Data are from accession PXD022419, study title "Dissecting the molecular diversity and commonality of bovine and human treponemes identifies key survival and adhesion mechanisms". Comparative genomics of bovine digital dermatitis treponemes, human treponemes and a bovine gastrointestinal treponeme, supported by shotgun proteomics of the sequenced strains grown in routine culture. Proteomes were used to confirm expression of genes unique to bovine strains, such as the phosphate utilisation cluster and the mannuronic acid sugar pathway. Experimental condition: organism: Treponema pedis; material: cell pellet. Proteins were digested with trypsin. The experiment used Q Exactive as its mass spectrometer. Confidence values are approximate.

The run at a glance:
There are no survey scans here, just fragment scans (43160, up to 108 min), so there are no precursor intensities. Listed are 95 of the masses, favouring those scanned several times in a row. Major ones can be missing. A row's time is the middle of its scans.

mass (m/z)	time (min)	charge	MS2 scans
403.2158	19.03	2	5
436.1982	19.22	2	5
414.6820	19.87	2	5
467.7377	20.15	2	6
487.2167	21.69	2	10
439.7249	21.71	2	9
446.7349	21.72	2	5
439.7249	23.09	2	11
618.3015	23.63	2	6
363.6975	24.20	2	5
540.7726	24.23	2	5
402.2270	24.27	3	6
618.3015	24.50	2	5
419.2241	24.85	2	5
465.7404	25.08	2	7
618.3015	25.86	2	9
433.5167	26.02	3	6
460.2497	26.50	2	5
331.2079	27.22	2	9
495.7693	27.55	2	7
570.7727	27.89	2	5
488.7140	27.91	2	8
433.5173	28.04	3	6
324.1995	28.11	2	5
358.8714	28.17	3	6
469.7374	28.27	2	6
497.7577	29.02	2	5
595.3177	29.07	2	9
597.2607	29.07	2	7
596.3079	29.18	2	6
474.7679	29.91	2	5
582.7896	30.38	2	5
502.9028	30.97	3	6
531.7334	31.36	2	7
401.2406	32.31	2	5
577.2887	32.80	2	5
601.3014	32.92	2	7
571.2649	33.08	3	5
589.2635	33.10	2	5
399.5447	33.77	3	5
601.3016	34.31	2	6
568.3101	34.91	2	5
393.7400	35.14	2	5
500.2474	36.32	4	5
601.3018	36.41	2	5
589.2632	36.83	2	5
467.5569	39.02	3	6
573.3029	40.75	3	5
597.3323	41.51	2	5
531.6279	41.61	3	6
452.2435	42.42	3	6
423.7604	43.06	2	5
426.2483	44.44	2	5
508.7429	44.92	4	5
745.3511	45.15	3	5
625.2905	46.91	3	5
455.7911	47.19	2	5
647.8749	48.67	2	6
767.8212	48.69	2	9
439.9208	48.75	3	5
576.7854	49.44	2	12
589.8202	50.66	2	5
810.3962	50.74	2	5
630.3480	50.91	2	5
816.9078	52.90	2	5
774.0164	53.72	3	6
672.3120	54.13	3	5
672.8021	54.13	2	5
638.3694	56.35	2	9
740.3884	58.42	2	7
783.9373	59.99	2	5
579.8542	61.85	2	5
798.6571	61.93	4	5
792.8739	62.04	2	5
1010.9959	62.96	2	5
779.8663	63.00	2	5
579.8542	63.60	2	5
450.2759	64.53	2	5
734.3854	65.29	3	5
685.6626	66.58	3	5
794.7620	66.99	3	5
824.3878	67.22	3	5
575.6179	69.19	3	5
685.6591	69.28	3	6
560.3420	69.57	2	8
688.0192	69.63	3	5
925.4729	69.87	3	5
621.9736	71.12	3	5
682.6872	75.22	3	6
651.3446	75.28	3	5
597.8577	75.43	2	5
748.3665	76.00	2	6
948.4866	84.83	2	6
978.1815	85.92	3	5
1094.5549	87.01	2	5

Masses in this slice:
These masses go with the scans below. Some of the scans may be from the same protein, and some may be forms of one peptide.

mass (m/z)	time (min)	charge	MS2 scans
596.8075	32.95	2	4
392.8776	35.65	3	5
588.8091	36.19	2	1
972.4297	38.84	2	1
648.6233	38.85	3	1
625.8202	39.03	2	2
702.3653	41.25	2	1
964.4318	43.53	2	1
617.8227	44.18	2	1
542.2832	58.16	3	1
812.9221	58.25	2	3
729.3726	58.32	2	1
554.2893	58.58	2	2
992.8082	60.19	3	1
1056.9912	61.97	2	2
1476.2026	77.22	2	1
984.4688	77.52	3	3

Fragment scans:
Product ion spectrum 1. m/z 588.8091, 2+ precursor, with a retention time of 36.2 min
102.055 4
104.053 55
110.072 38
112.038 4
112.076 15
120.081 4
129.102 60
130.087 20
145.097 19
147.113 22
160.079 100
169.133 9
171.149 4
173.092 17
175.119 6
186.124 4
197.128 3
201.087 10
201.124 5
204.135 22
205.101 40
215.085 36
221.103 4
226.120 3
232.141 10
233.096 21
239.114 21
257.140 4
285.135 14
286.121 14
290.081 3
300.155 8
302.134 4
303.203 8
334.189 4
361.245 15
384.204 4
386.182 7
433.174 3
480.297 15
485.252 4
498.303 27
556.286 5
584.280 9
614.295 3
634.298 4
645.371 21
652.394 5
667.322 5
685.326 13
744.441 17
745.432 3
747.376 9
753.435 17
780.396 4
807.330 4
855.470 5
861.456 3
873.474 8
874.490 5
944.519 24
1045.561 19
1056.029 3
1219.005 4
Marked peaks: [(147.113, "y1"), (361.245, "y3"), (498.303, "y4"), (645.371, "y5"), (744.441, "y6"), (873.474, "y7"), (944.519, "y8"), (1045.561, "y9"), (233.096, "b2"), (433.174, "b4"), (129.102, "y1-H2O"), (130.087, "y1-NH3"), (480.297, "y4-H2O"), (855.470, "y7-H2O"), (215.085, "b2-H2O"), (286.121, "b3-H2O"), (205.101, "a2"), (145.097, "internal TA-CO"), (173.092, "internal TA"), (201.087, "internal AE"), (221.103, "internal HT-H2O"), (239.114, "internal HT"), (257.140, "internal FH-CO"), (285.135, "internal FH"), (300.155, "internal AEV"), (302.134, "internal TAE"), (384.204, "internal VFH"), (386.182, "internal FHT"), (485.252, "internal VFHT"), (102.055, "E immonium"), (104.053, "M immonium"), (110.072, "H immonium"), (120.081, "F immonium")]
Peptide matches:
1. MTAEVFHTLK | near certain, 99%

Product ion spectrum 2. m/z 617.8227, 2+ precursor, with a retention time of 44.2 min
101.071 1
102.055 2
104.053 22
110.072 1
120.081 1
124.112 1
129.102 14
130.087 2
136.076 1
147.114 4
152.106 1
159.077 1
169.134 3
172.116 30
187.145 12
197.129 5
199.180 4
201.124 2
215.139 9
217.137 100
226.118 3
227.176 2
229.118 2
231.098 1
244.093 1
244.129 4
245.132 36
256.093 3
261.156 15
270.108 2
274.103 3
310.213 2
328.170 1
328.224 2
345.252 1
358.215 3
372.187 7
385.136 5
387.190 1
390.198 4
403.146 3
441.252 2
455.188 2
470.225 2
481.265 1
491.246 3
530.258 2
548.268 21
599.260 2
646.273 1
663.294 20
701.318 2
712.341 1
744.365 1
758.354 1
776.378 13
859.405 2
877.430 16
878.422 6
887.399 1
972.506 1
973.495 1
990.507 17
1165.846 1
Marked peaks: [(147.114, "y1"), (261.156, "y2"), (390.198, "y3"), (491.246, "y4"), (548.268, "y5"), (663.294, "y6"), (776.378, "y7"), (877.430, "y8"), (990.507, "y9"), (245.132, "b2"), (358.215, "b3"), (129.102, "y1-H2O"), (130.087, "y1-NH3"), (244.129, "y2-NH3"), (372.187, "y3-H2O"), (530.258, "y5-H2O"), (646.273, "y6-NH3"), (972.506, "y9-H2O"), (441.252, "b4-H2O"), (217.137, "a2"), (159.077, "internal GT"), (187.145, "internal LT-CO"), (197.129, "internal LT-H2O"), (199.180, "internal LL-CO"), (201.124, "internal LD-CO"), (215.139, "internal LT"), (227.176, "internal LL"), (229.118, "internal LD"), (231.098, "internal TE"), (244.093, "internal EN"), (256.093, "internal DGT-H2O"), (274.103, "internal DGT"), (310.213, "internal LLT-H2O"), (328.224, "internal LLT"), (387.190, "internal TLDG"), (403.146, "internal DGTE"), (102.055, "E immonium"), (104.053, "M immonium")]
Peptide matches:
1. MLLTLDGTENK | near certain, 99%

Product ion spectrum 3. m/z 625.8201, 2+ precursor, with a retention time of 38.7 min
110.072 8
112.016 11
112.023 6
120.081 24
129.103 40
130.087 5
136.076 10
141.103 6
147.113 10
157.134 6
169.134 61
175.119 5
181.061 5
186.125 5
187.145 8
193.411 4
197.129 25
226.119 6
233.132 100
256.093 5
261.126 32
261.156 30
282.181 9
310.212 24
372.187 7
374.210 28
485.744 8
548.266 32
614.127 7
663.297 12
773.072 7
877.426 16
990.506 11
Against scan 2, the neutral mass is about 15.99 Da heavier. Recurring here: that scan's y1, y2, y5, y6, y8 and y9. Moved by the same mass: scan 2's b2 to 261.126, b3 to 374.210.
Marked peaks: [(147.113, "y1"), (261.156, "y2"), (548.266, "y5"), (663.297, "y6"), (877.426, "y8"), (990.506, "y9"), (261.126, "b2"), (374.210, "b3"), (129.103, "y1-H2O"), (130.087, "y1-NH3"), (372.187, "y3-H2O"), (197.129, "b2-CH4SO"), (310.212, "b3-CH4SO"), (233.132, "a2")]
Peptide matches:
1. M[+15.9949]LLTLDGTENK | near certain, 99%

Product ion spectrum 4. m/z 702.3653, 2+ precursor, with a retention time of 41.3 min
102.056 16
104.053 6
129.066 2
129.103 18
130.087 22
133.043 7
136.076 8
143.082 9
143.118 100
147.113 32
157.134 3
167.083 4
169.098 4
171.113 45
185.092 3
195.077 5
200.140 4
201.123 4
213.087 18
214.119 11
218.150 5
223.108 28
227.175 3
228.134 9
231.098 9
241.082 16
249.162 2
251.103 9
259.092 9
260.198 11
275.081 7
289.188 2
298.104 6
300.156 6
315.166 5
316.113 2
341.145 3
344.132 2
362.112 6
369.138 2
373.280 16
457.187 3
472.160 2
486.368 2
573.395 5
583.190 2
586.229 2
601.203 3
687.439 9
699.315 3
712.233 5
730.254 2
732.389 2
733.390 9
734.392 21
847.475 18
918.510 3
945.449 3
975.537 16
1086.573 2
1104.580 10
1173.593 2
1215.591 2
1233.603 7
Marked peaks: [(147.113, "y1"), (260.198, "y2"), (373.280, "y3"), (486.368, "y4"), (573.395, "y5"), (687.439, "y6"), (847.475, "y7"), (918.510, "y8"), (975.537, "y9"), (1104.580, "y10"), (1233.603, "y11"), (171.113, "b2"), (300.156, "b3"), (129.103, "y1-H2O"), (130.087, "y1-NH3"), (1086.573, "y10-H2O"), (1215.591, "y11-H2O"), (143.118, "a2"), (129.066, "internal GA"), (201.123, "internal SI"), (227.175, "internal IL"), (231.098, "internal EE-CO"), (241.082, "internal EE-H2O"), (259.092, "internal EE"), (275.081, "internal C[+57.0215]N"), (298.104, "internal EEG-H2O"), (315.166, "internal NSI"), (316.113, "internal EEG"), (362.112, "internal C[+57.0215]NS"), (102.056, "E immonium"), (133.043, "C(cam) immonium")]
Peptide matches:
1. GIEEGAC[+57.0215]NSILIK | near certain, 99%

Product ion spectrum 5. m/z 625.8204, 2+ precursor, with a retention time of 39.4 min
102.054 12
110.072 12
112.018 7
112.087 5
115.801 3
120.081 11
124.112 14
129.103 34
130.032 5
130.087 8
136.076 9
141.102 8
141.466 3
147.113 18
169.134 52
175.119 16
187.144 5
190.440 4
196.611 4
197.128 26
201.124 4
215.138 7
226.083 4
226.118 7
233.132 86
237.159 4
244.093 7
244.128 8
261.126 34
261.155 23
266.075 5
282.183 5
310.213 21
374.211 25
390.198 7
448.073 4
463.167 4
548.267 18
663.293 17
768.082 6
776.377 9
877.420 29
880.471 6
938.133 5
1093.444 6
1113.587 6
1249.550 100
The same precursor as scan 3. Recurring here: that scan's b2, b3, y1, y2, y5, y6 and y8.
Marked peaks: [(147.113, "y1"), (261.155, "y2"), (390.198, "y3"), (548.267, "y5"), (663.293, "y6"), (776.377, "y7"), (877.420, "y8"), (261.126, "b2"), (374.211, "b3"), (129.103, "y1-H2O"), (130.087, "y1-NH3"), (244.128, "y2-NH3"), (197.128, "b2-CH4SO"), (310.213, "b3-CH4SO"), (233.132, "a2"), (102.054, "E immonium")]
Peptide matches:
1. M[+15.9949]LLTLDGTENK | near certain, 99%

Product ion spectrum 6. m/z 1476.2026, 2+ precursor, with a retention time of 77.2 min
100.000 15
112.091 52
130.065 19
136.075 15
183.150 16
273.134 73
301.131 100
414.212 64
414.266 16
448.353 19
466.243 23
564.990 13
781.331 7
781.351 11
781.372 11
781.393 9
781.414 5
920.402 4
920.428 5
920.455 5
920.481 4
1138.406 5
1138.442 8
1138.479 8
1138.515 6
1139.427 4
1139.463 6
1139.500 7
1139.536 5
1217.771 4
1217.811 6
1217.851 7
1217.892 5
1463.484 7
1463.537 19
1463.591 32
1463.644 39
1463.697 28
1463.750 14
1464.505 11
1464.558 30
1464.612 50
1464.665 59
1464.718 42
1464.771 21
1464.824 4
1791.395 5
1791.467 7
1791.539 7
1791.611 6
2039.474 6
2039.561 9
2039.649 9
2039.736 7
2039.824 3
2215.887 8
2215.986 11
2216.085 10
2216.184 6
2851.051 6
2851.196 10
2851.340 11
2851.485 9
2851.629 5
Marked peaks: [(466.243, "y4"), (781.372, "y6"), (1138.479, "y9"), (1463.644, "y12"), (301.131, "b2"), (414.212, "b3"), (781.331, "y13-NH3++"), (273.134, "a2"), (136.075, "Y immonium")]
Peptide matches:
1. NWIASYPIVSIEDPLDQNDWEGYAR | very likely, 90%

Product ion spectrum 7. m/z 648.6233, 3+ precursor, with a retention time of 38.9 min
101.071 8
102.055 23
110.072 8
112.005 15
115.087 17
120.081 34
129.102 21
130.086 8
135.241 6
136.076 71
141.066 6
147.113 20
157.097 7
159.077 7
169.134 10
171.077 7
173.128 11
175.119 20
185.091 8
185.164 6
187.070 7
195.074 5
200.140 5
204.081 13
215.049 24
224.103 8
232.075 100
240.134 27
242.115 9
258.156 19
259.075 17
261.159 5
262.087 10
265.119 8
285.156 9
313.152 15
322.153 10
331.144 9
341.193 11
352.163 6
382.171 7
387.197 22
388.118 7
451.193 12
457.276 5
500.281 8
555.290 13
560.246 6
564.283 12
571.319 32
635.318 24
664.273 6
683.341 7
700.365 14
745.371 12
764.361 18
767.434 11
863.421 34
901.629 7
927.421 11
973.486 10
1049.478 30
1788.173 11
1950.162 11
Marked peaks: [(175.119, "y1"), (322.153, "y2"), (451.193, "y3"), (564.283, "y4"), (635.318, "y5"), (764.361, "y6"), (927.421, "y7"), (232.075, "b2"), (331.144, "b3"), (258.156, "y2-CH4SO"), (387.197, "y3-CH4SO"), (500.281, "y4-CH4SO"), (571.319, "y5-CH4SO"), (700.365, "y6-CH4SO"), (863.421, "y7-CH4SO"), (204.081, "a2"), (224.103, "internal PSG-H2O"), (242.115, "internal PSG"), (313.152, "internal PSGA"), (102.055, "E immonium"), (136.076, "Y immonium")]
Peptide matches:
1. AC[+57.0215]VPSGASTGEYEALEM[+15.9949]R | near certain, 99%

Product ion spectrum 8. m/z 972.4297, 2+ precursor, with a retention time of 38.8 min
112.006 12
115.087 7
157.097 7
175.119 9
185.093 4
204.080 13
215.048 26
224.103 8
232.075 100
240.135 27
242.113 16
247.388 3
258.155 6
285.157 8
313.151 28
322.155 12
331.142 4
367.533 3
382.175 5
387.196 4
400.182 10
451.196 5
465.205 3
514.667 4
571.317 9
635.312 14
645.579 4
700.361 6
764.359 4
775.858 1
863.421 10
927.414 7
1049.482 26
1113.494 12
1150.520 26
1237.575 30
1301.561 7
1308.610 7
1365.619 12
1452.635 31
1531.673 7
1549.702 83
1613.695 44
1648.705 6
The same neutral mass as scan 7, at another charge and at about the same time. Shared peaks include scan 7's b2, b3, y1, y2, y3, y5, y6 and y7.
Marked peaks: [(175.119, "y1"), (322.155, "y2"), (451.196, "y3"), (635.312, "y5"), (764.359, "y6"), (927.414, "y7"), (1113.494, "y9"), (1301.561, "y11"), (1613.695, "y15"), (232.075, "b2"), (331.142, "b3"), (258.155, "y2-CH4SO"), (387.196, "y3-CH4SO"), (571.317, "y5-CH4SO"), (700.361, "y6-CH4SO"), (863.421, "y7-CH4SO"), (1049.482, "y9-CH4SO"), (1308.610, "y12-CH4SO"), (1365.619, "y13-CH4SO"), (1549.702, "y15-CH4SO"), (204.080, "a2"), (224.103, "internal PSG-H2O"), (242.113, "internal PSG"), (313.151, "internal PSGA"), (400.182, "internal PSGAS")]
Peptide matches:
1. AC[+57.0215]VPSGASTGEYEALEM[+15.9949]R | near certain, 99%

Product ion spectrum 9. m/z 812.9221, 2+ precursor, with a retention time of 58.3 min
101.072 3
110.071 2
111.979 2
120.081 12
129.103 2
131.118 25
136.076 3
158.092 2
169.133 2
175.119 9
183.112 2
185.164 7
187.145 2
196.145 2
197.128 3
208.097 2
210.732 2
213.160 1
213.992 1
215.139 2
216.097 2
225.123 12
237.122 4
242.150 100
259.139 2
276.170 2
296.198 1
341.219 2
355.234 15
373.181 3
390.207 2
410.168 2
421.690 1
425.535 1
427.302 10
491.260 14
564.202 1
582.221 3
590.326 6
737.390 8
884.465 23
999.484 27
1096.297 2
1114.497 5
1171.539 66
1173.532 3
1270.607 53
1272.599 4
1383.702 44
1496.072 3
Marked peaks: [(175.119, "y1"), (276.170, "y2"), (390.207, "y3"), (491.260, "y4"), (590.326, "y5"), (737.390, "y6"), (884.465, "y7"), (999.484, "y8"), (1171.539, "y10"), (1270.607, "y11"), (1383.702, "y12"), (242.150, "b2"), (355.234, "b3"), (158.092, "y1-NH3"), (259.139, "y2-NH3"), (373.181, "y3-NH3"), (225.123, "b2-NH3"), (185.164, "internal IV-CO"), (213.160, "internal IV"), (216.097, "internal TN"), (341.219, "internal QIV"), (410.168, "internal DFF"), (101.072, "Q immonium"), (120.081, "F immonium")]
Peptide matches:
1. IQIVGDDFFVTNTR | near certain, 99%

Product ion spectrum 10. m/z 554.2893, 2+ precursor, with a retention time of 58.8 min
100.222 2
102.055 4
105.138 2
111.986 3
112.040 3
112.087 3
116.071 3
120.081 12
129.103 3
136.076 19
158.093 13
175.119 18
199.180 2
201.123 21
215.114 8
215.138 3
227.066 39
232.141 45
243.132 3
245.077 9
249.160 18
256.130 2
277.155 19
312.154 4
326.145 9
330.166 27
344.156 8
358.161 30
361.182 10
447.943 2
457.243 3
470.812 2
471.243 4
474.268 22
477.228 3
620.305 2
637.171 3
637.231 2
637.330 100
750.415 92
Marked peaks: [(175.119, "y1"), (232.141, "y2"), (361.182, "y3"), (474.268, "y4"), (637.330, "y5"), (750.415, "y6"), (245.077, "b2"), (358.161, "b3"), (471.243, "b4"), (158.093, "y1-NH3"), (215.114, "y2-NH3"), (344.156, "y3-NH3"), (457.243, "y4-NH3"), (620.305, "y5-NH3"), (227.066, "b2-H2O"), (102.055, "a1"), (330.166, "a3"), (215.138, "internal IE-CO"), (243.132, "internal IE"), (249.160, "internal IY-CO"), (277.155, "internal IY"), (112.087, "R-NH3 immonium"), (136.076, "Y immonium")]
Peptide matches:
1. [+42.0106]-SDIIYIEGR | near certain, 99%

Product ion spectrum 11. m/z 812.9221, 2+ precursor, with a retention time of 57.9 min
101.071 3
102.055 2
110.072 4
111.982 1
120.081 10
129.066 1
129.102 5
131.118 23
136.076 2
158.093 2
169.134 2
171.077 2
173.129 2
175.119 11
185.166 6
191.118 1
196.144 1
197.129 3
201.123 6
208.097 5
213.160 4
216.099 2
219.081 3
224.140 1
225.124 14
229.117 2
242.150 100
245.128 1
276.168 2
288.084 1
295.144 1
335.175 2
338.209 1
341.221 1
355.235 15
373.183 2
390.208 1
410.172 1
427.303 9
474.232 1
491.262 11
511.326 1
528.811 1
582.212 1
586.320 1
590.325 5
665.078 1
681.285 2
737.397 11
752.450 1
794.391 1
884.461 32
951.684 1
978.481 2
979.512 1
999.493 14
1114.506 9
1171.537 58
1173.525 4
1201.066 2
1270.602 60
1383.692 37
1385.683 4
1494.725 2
Same precursor as scan 9 and at about the same time. Shared peaks include that scan's y4, y5, y6, y7, y8, y10, y11 and y12.
Marked peaks: [(175.119, "y1"), (276.168, "y2"), (390.208, "y3"), (491.262, "y4"), (590.325, "y5"), (737.397, "y6"), (884.461, "y7"), (999.493, "y8"), (1114.506, "y9"), (1171.537, "y10"), (1270.602, "y11"), (1383.692, "y12"), (242.150, "b2"), (355.235, "b3"), (511.326, "b5"), (158.093, "y1-NH3"), (373.183, "y3-NH3"), (474.232, "y4-NH3"), (1494.725, "y13-NH3"), (224.140, "b2-H2O"), (225.124, "b2-NH3"), (338.209, "b3-NH3"), (173.129, "internal VT-CO"), (185.166, "internal IV-CO"), (201.123, "internal VT"), (213.160, "internal IV"), (216.099, "internal TN"), (288.084, "internal GDD"), (295.144, "internal FF"), (341.221, "internal QIV"), (410.172, "internal DFF"), (101.071, "Q immonium"), (120.081, "F immonium")]
Peptide matches:
1. IQIVGDDFFVTNTR | near certain, 99%

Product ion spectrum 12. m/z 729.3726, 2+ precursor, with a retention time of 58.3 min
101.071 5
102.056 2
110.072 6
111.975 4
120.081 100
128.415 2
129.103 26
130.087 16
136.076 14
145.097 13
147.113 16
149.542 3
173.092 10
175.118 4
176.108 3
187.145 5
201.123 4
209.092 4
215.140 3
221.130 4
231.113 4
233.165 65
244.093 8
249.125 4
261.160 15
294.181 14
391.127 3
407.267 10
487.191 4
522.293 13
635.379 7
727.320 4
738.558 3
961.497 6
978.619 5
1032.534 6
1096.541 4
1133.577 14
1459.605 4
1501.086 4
Marked peaks: [(147.113, "y1"), (294.181, "y2"), (407.267, "y3"), (522.293, "y4"), (635.379, "y5"), (1096.541, "y9"), (261.160, "b2"), (129.103, "y1-H2O"), (130.087, "y1-NH3"), (961.497, "y8-CH4SO"), (1032.534, "y9-CH4SO"), (233.165, "a2"), (145.097, "internal TA-CO"), (173.092, "internal TA"), (221.130, "internal FT-CO"), (231.113, "internal FT-H2O"), (244.093, "internal DQ"), (249.125, "internal FT"), (391.127, "internal DQM[+15.9949]"), (101.071, "Q immonium"), (120.081, "F immonium")]
Peptide matches:
1. LFTADQM[+15.9949]IDLFK | near certain, 99%

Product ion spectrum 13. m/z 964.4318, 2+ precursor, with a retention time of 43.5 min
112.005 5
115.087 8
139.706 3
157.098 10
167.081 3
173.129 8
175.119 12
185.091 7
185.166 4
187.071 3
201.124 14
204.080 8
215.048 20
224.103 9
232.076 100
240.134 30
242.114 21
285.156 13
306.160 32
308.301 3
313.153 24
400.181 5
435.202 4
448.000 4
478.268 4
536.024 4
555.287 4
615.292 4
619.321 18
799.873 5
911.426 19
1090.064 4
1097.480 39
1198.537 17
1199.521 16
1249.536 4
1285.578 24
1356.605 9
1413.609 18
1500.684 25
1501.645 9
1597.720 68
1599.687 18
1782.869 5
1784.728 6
Against scan 8, this peptide measures about 16.00 Da lighter. Recurring here: that scan's b2 and y1. Shifted by that mass: scan 8's y2 to 306.160, y3 to 435.202, y5 to 619.321, y7 to 911.426, y9 to 1097.480.
Marked peaks: [(175.119, "y1"), (306.160, "y2"), (435.202, "y3"), (619.321, "y5"), (911.426, "y7"), (1097.480, "y9"), (1198.537, "y10"), (1285.578, "y11"), (1356.605, "y12"), (1413.609, "y13"), (1500.684, "y14"), (1597.720, "y15"), (232.076, "b2"), (204.080, "a2"), (157.098, "internal PS-CO"), (167.081, "internal PS-H2O"), (185.091, "internal PS"), (187.071, "internal GE"), (224.103, "internal PSG-H2O"), (242.114, "internal PSG"), (313.153, "internal PSGA"), (400.181, "internal PSGAS")]
Peptide matches:
1. AC[+57.0215]VPSGASTGEYEALEMR | near certain, 99%

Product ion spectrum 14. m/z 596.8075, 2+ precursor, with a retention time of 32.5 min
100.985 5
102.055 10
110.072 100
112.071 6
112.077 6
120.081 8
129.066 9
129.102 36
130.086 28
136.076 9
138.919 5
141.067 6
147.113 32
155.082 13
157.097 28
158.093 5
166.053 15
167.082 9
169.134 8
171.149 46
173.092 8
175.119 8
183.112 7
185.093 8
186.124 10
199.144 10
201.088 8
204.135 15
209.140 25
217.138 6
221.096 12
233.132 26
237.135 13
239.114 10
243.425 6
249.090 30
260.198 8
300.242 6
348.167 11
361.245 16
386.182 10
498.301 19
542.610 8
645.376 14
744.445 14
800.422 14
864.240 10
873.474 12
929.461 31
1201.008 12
Relative to scan 1, this peptide measures about 16.00 Da heavier. Shared peaks include that scan's y1, y3, y4, y5, y6 and y7. Shifted by that mass: that scan's b2 to 249.090.
Marked peaks: [(147.113, "y1"), (260.198, "y2"), (361.245, "y3"), (498.301, "y4"), (645.376, "y5"), (744.445, "y6"), (873.474, "y7"), (249.090, "b2"), (129.102, "y1-H2O"), (130.086, "y1-NH3"), (185.093, "b2-CH4SO"), (221.096, "a2"), (386.182, "internal FHT"), (102.055, "E immonium"), (110.072, "H immonium"), (120.081, "F immonium")]
Peptide matches:
1. M[+15.9949]TAEVFHTLK | near certain, 99%

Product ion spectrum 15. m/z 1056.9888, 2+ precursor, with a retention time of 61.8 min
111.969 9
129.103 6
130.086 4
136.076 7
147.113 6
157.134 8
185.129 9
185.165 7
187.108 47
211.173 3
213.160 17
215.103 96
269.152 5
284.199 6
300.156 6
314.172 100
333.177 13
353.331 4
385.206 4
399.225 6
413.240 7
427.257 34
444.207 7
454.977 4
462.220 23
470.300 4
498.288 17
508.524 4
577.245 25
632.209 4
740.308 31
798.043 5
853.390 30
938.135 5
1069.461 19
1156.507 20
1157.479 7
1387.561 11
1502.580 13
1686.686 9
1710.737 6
Marked peaks: [(147.113, "y1"), (333.177, "y3"), (462.220, "y4"), (577.245, "y5"), (740.308, "y6"), (853.390, "y7"), (1069.461, "y9"), (1156.507, "y10"), (1387.561, "y12"), (1502.580, "y13"), (1686.686, "y15"), (215.103, "b2"), (314.172, "b3"), (427.257, "b4"), (498.288, "b5"), (129.103, "y1-H2O"), (130.086, "y1-NH3"), (444.207, "y4-H2O"), (187.108, "a2"), (470.300, "a5"), (157.134, "internal IA-CO"), (185.129, "internal IA"), (185.165, "internal VI-CO"), (213.160, "internal VI"), (300.156, "internal ALD"), (413.240, "internal IALD"), (136.076, "Y immonium")]
Peptide matches:
1. DVVIALDC[+57.0215]ASSELYDEGEK | near certain, 99%

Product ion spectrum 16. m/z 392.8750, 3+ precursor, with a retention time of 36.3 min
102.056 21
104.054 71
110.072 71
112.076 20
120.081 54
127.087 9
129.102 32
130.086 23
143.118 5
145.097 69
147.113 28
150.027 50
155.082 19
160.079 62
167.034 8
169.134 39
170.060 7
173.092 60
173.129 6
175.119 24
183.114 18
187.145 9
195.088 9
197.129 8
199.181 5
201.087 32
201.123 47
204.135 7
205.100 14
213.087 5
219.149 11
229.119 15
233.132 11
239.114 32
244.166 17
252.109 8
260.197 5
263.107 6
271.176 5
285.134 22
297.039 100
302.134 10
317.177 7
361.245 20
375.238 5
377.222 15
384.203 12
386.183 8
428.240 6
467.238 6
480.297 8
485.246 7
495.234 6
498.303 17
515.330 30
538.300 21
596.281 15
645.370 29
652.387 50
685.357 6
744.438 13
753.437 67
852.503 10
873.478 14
Same neutral mass as scan 1, at another charge and at about the same time. Shared peaks include scan 1's y1, y3, y4, y5, y6 and y7.
Marked peaks: [(147.113, "y1"), (260.197, "y2"), (361.245, "y3"), (498.303, "y4"), (645.370, "y5"), (744.438, "y6"), (873.478, "y7"), (129.102, "y1-H2O"), (130.086, "y1-NH3"), (480.297, "y4-H2O"), (428.240, "y7-H2O++"), (205.100, "a2"), (302.134, "internal TAE"), (384.203, "internal VFH"), (386.183, "internal FHT"), (102.056, "E immonium"), (104.054, "M immonium"), (110.072, "H immonium"), (120.081, "F immonium")]
Peptide matches:
1. MTAEVFHTLK | near certain, 99%
Probably mixed in: IDPVTHNLIR [z=3] - y1 175.119, b2 229.119, y4 515.330, y5 652.387, y6 753.437, y7 852.503

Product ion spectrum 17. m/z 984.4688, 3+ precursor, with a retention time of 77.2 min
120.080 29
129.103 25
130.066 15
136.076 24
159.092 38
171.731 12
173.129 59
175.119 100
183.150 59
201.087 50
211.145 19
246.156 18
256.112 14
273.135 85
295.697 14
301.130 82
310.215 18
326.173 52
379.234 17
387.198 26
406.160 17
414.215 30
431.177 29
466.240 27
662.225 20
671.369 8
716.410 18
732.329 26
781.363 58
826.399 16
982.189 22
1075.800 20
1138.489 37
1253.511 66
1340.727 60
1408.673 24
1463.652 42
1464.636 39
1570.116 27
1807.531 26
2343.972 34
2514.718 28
Same neutral mass as scan 6, in a different charge state and at about the same time. Recurring here: scan 6's b2, b3, y4, y6, y9 and y12.
Marked peaks: [(175.119, "y1"), (246.156, "y2"), (466.240, "y4"), (781.363, "y6"), (1138.489, "y9"), (1253.511, "y10"), (1463.652, "y12"), (732.329, "y12++"), (301.130, "b2"), (414.215, "b3"), (273.135, "a2"), (183.150, "internal PI-CO"), (211.145, "internal PI"), (310.215, "internal PIV"), (326.173, "internal DPL"), (136.076, "Y immonium"), (159.092, "W immonium")]
Peptide matches:
1. NWIASYPIVSIEDPLDQNDWEGYAR | very likely, 90%

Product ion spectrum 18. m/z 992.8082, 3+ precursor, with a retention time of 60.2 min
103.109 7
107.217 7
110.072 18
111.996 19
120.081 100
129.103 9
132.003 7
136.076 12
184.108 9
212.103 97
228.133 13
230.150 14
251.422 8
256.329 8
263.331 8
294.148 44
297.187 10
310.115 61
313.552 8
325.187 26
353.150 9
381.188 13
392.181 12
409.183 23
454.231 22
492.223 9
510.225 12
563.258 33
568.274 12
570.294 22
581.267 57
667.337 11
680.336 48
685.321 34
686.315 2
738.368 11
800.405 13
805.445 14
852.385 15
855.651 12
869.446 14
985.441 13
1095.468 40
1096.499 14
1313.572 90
Marked peaks: [(310.115, "b3"), (409.183, "b4"), (510.225, "b5"), (581.267, "b6"), (680.336, "b7"), (852.385, "b9"), (1095.468, "b12"), (1313.572, "b14"), (129.103, "y1-H2O"), (492.223, "b5-H2O"), (563.258, "b6-H2O"), (381.188, "a4"), (184.108, "internal PN-CO"), (212.103, "internal PN"), (228.133, "internal NI"), (325.187, "internal PNI"), (392.181, "internal LDY"), (454.231, "internal PNIE"), (110.072, "H immonium"), (120.081, "F immonium"), (136.076, "Y immonium")]
Peptide matches:
1. DGHVTAVGDEGGFAPNIEN[+0.9840]IQALDYIMK with an M+1 precursor | toss-up, 40%
2. DGHVTAVGDEGGFAPN[+0.9840]IENIQALDYIMK with an M+1 precursor | long shot, 35%
3. DGHVTAVGDEGGFAPNIENIQ[+0.9840]ALDYIMK with an M+1 precursor | long shot, 10%

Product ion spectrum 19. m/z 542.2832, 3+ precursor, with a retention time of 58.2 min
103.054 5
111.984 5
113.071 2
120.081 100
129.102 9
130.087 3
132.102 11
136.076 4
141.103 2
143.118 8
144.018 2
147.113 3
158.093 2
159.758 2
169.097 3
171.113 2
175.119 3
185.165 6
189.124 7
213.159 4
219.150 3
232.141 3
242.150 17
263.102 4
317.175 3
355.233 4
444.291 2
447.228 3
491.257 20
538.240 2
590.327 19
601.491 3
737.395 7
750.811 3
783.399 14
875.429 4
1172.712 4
Same neutral mass as scan 9, at another charge and at about the same time. The peaks in common include scan 9's b2, b3, y1, y4, y5 and y6.
Marked peaks: [(175.119, "y1"), (491.257, "y4"), (590.327, "y5"), (737.395, "y6"), (242.150, "b2"), (355.233, "b3"), (158.093, "y1-NH3"), (185.165, "internal IV-CO"), (213.159, "internal IV"), (263.102, "internal DF"), (120.081, "F immonium")]
Peptide matches:
1. IQIVGDDFFVTNTR | very likely, 90%

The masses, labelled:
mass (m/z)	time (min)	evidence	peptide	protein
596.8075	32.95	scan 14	M[+15.9949]TAEVFHTLK	eno
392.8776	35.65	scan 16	MTAEVFHTLK	eno
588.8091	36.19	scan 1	MTAEVFHTLK	eno
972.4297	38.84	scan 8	AC[+57.0215]VPSGASTGEYEALEM[+15.9949]R	eno
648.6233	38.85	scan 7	AC[+57.0215]VPSGASTGEYEALEM[+15.9949]R	eno
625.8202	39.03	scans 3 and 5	M[+15.9949]LLTLDGTENK	eno
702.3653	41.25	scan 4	GIEEGAC[+57.0215]NSILIK	eno
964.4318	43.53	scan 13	AC[+57.0215]VPSGASTGEYEALEMR	eno
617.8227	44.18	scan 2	MLLTLDGTENK	eno
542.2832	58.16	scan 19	IQIVGDDFFVTNTR	eno
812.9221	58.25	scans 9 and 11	IQIVGDDFFVTNTR	eno
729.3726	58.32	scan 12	LFTADQM[+15.9949]IDLFK	eno
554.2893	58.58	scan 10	[+42.0106]-SDIIYIEGR	eno
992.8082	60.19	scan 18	DGHVTAVGDEGGFAPNIEN[+0.9840]IQALDYIMK with an M+1 precursor (uncertain)	eno
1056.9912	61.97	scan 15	DVVIALDC[+57.0215]ASSELYDEGEK	eno
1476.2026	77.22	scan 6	NWIASYPIVSIEDPLDQNDWEGYAR	eno
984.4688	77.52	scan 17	NWIASYPIVSIEDPLDQNDWEGYAR	eno

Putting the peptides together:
- Scans 1, 2, 3, 4, 5, 6, 7, 8, 9, 10, 11, 12, 13, 14, 15, 16, 17, 18 and 19: 10 peptides of Enolase (eno, S5ZXQ7, Treponema pedis). These scans cover residues 2-10, 35-52, 93-103, 181-190, 196-223, 235-253, 266-302, 311-324 and 329-341 of its 433 residues.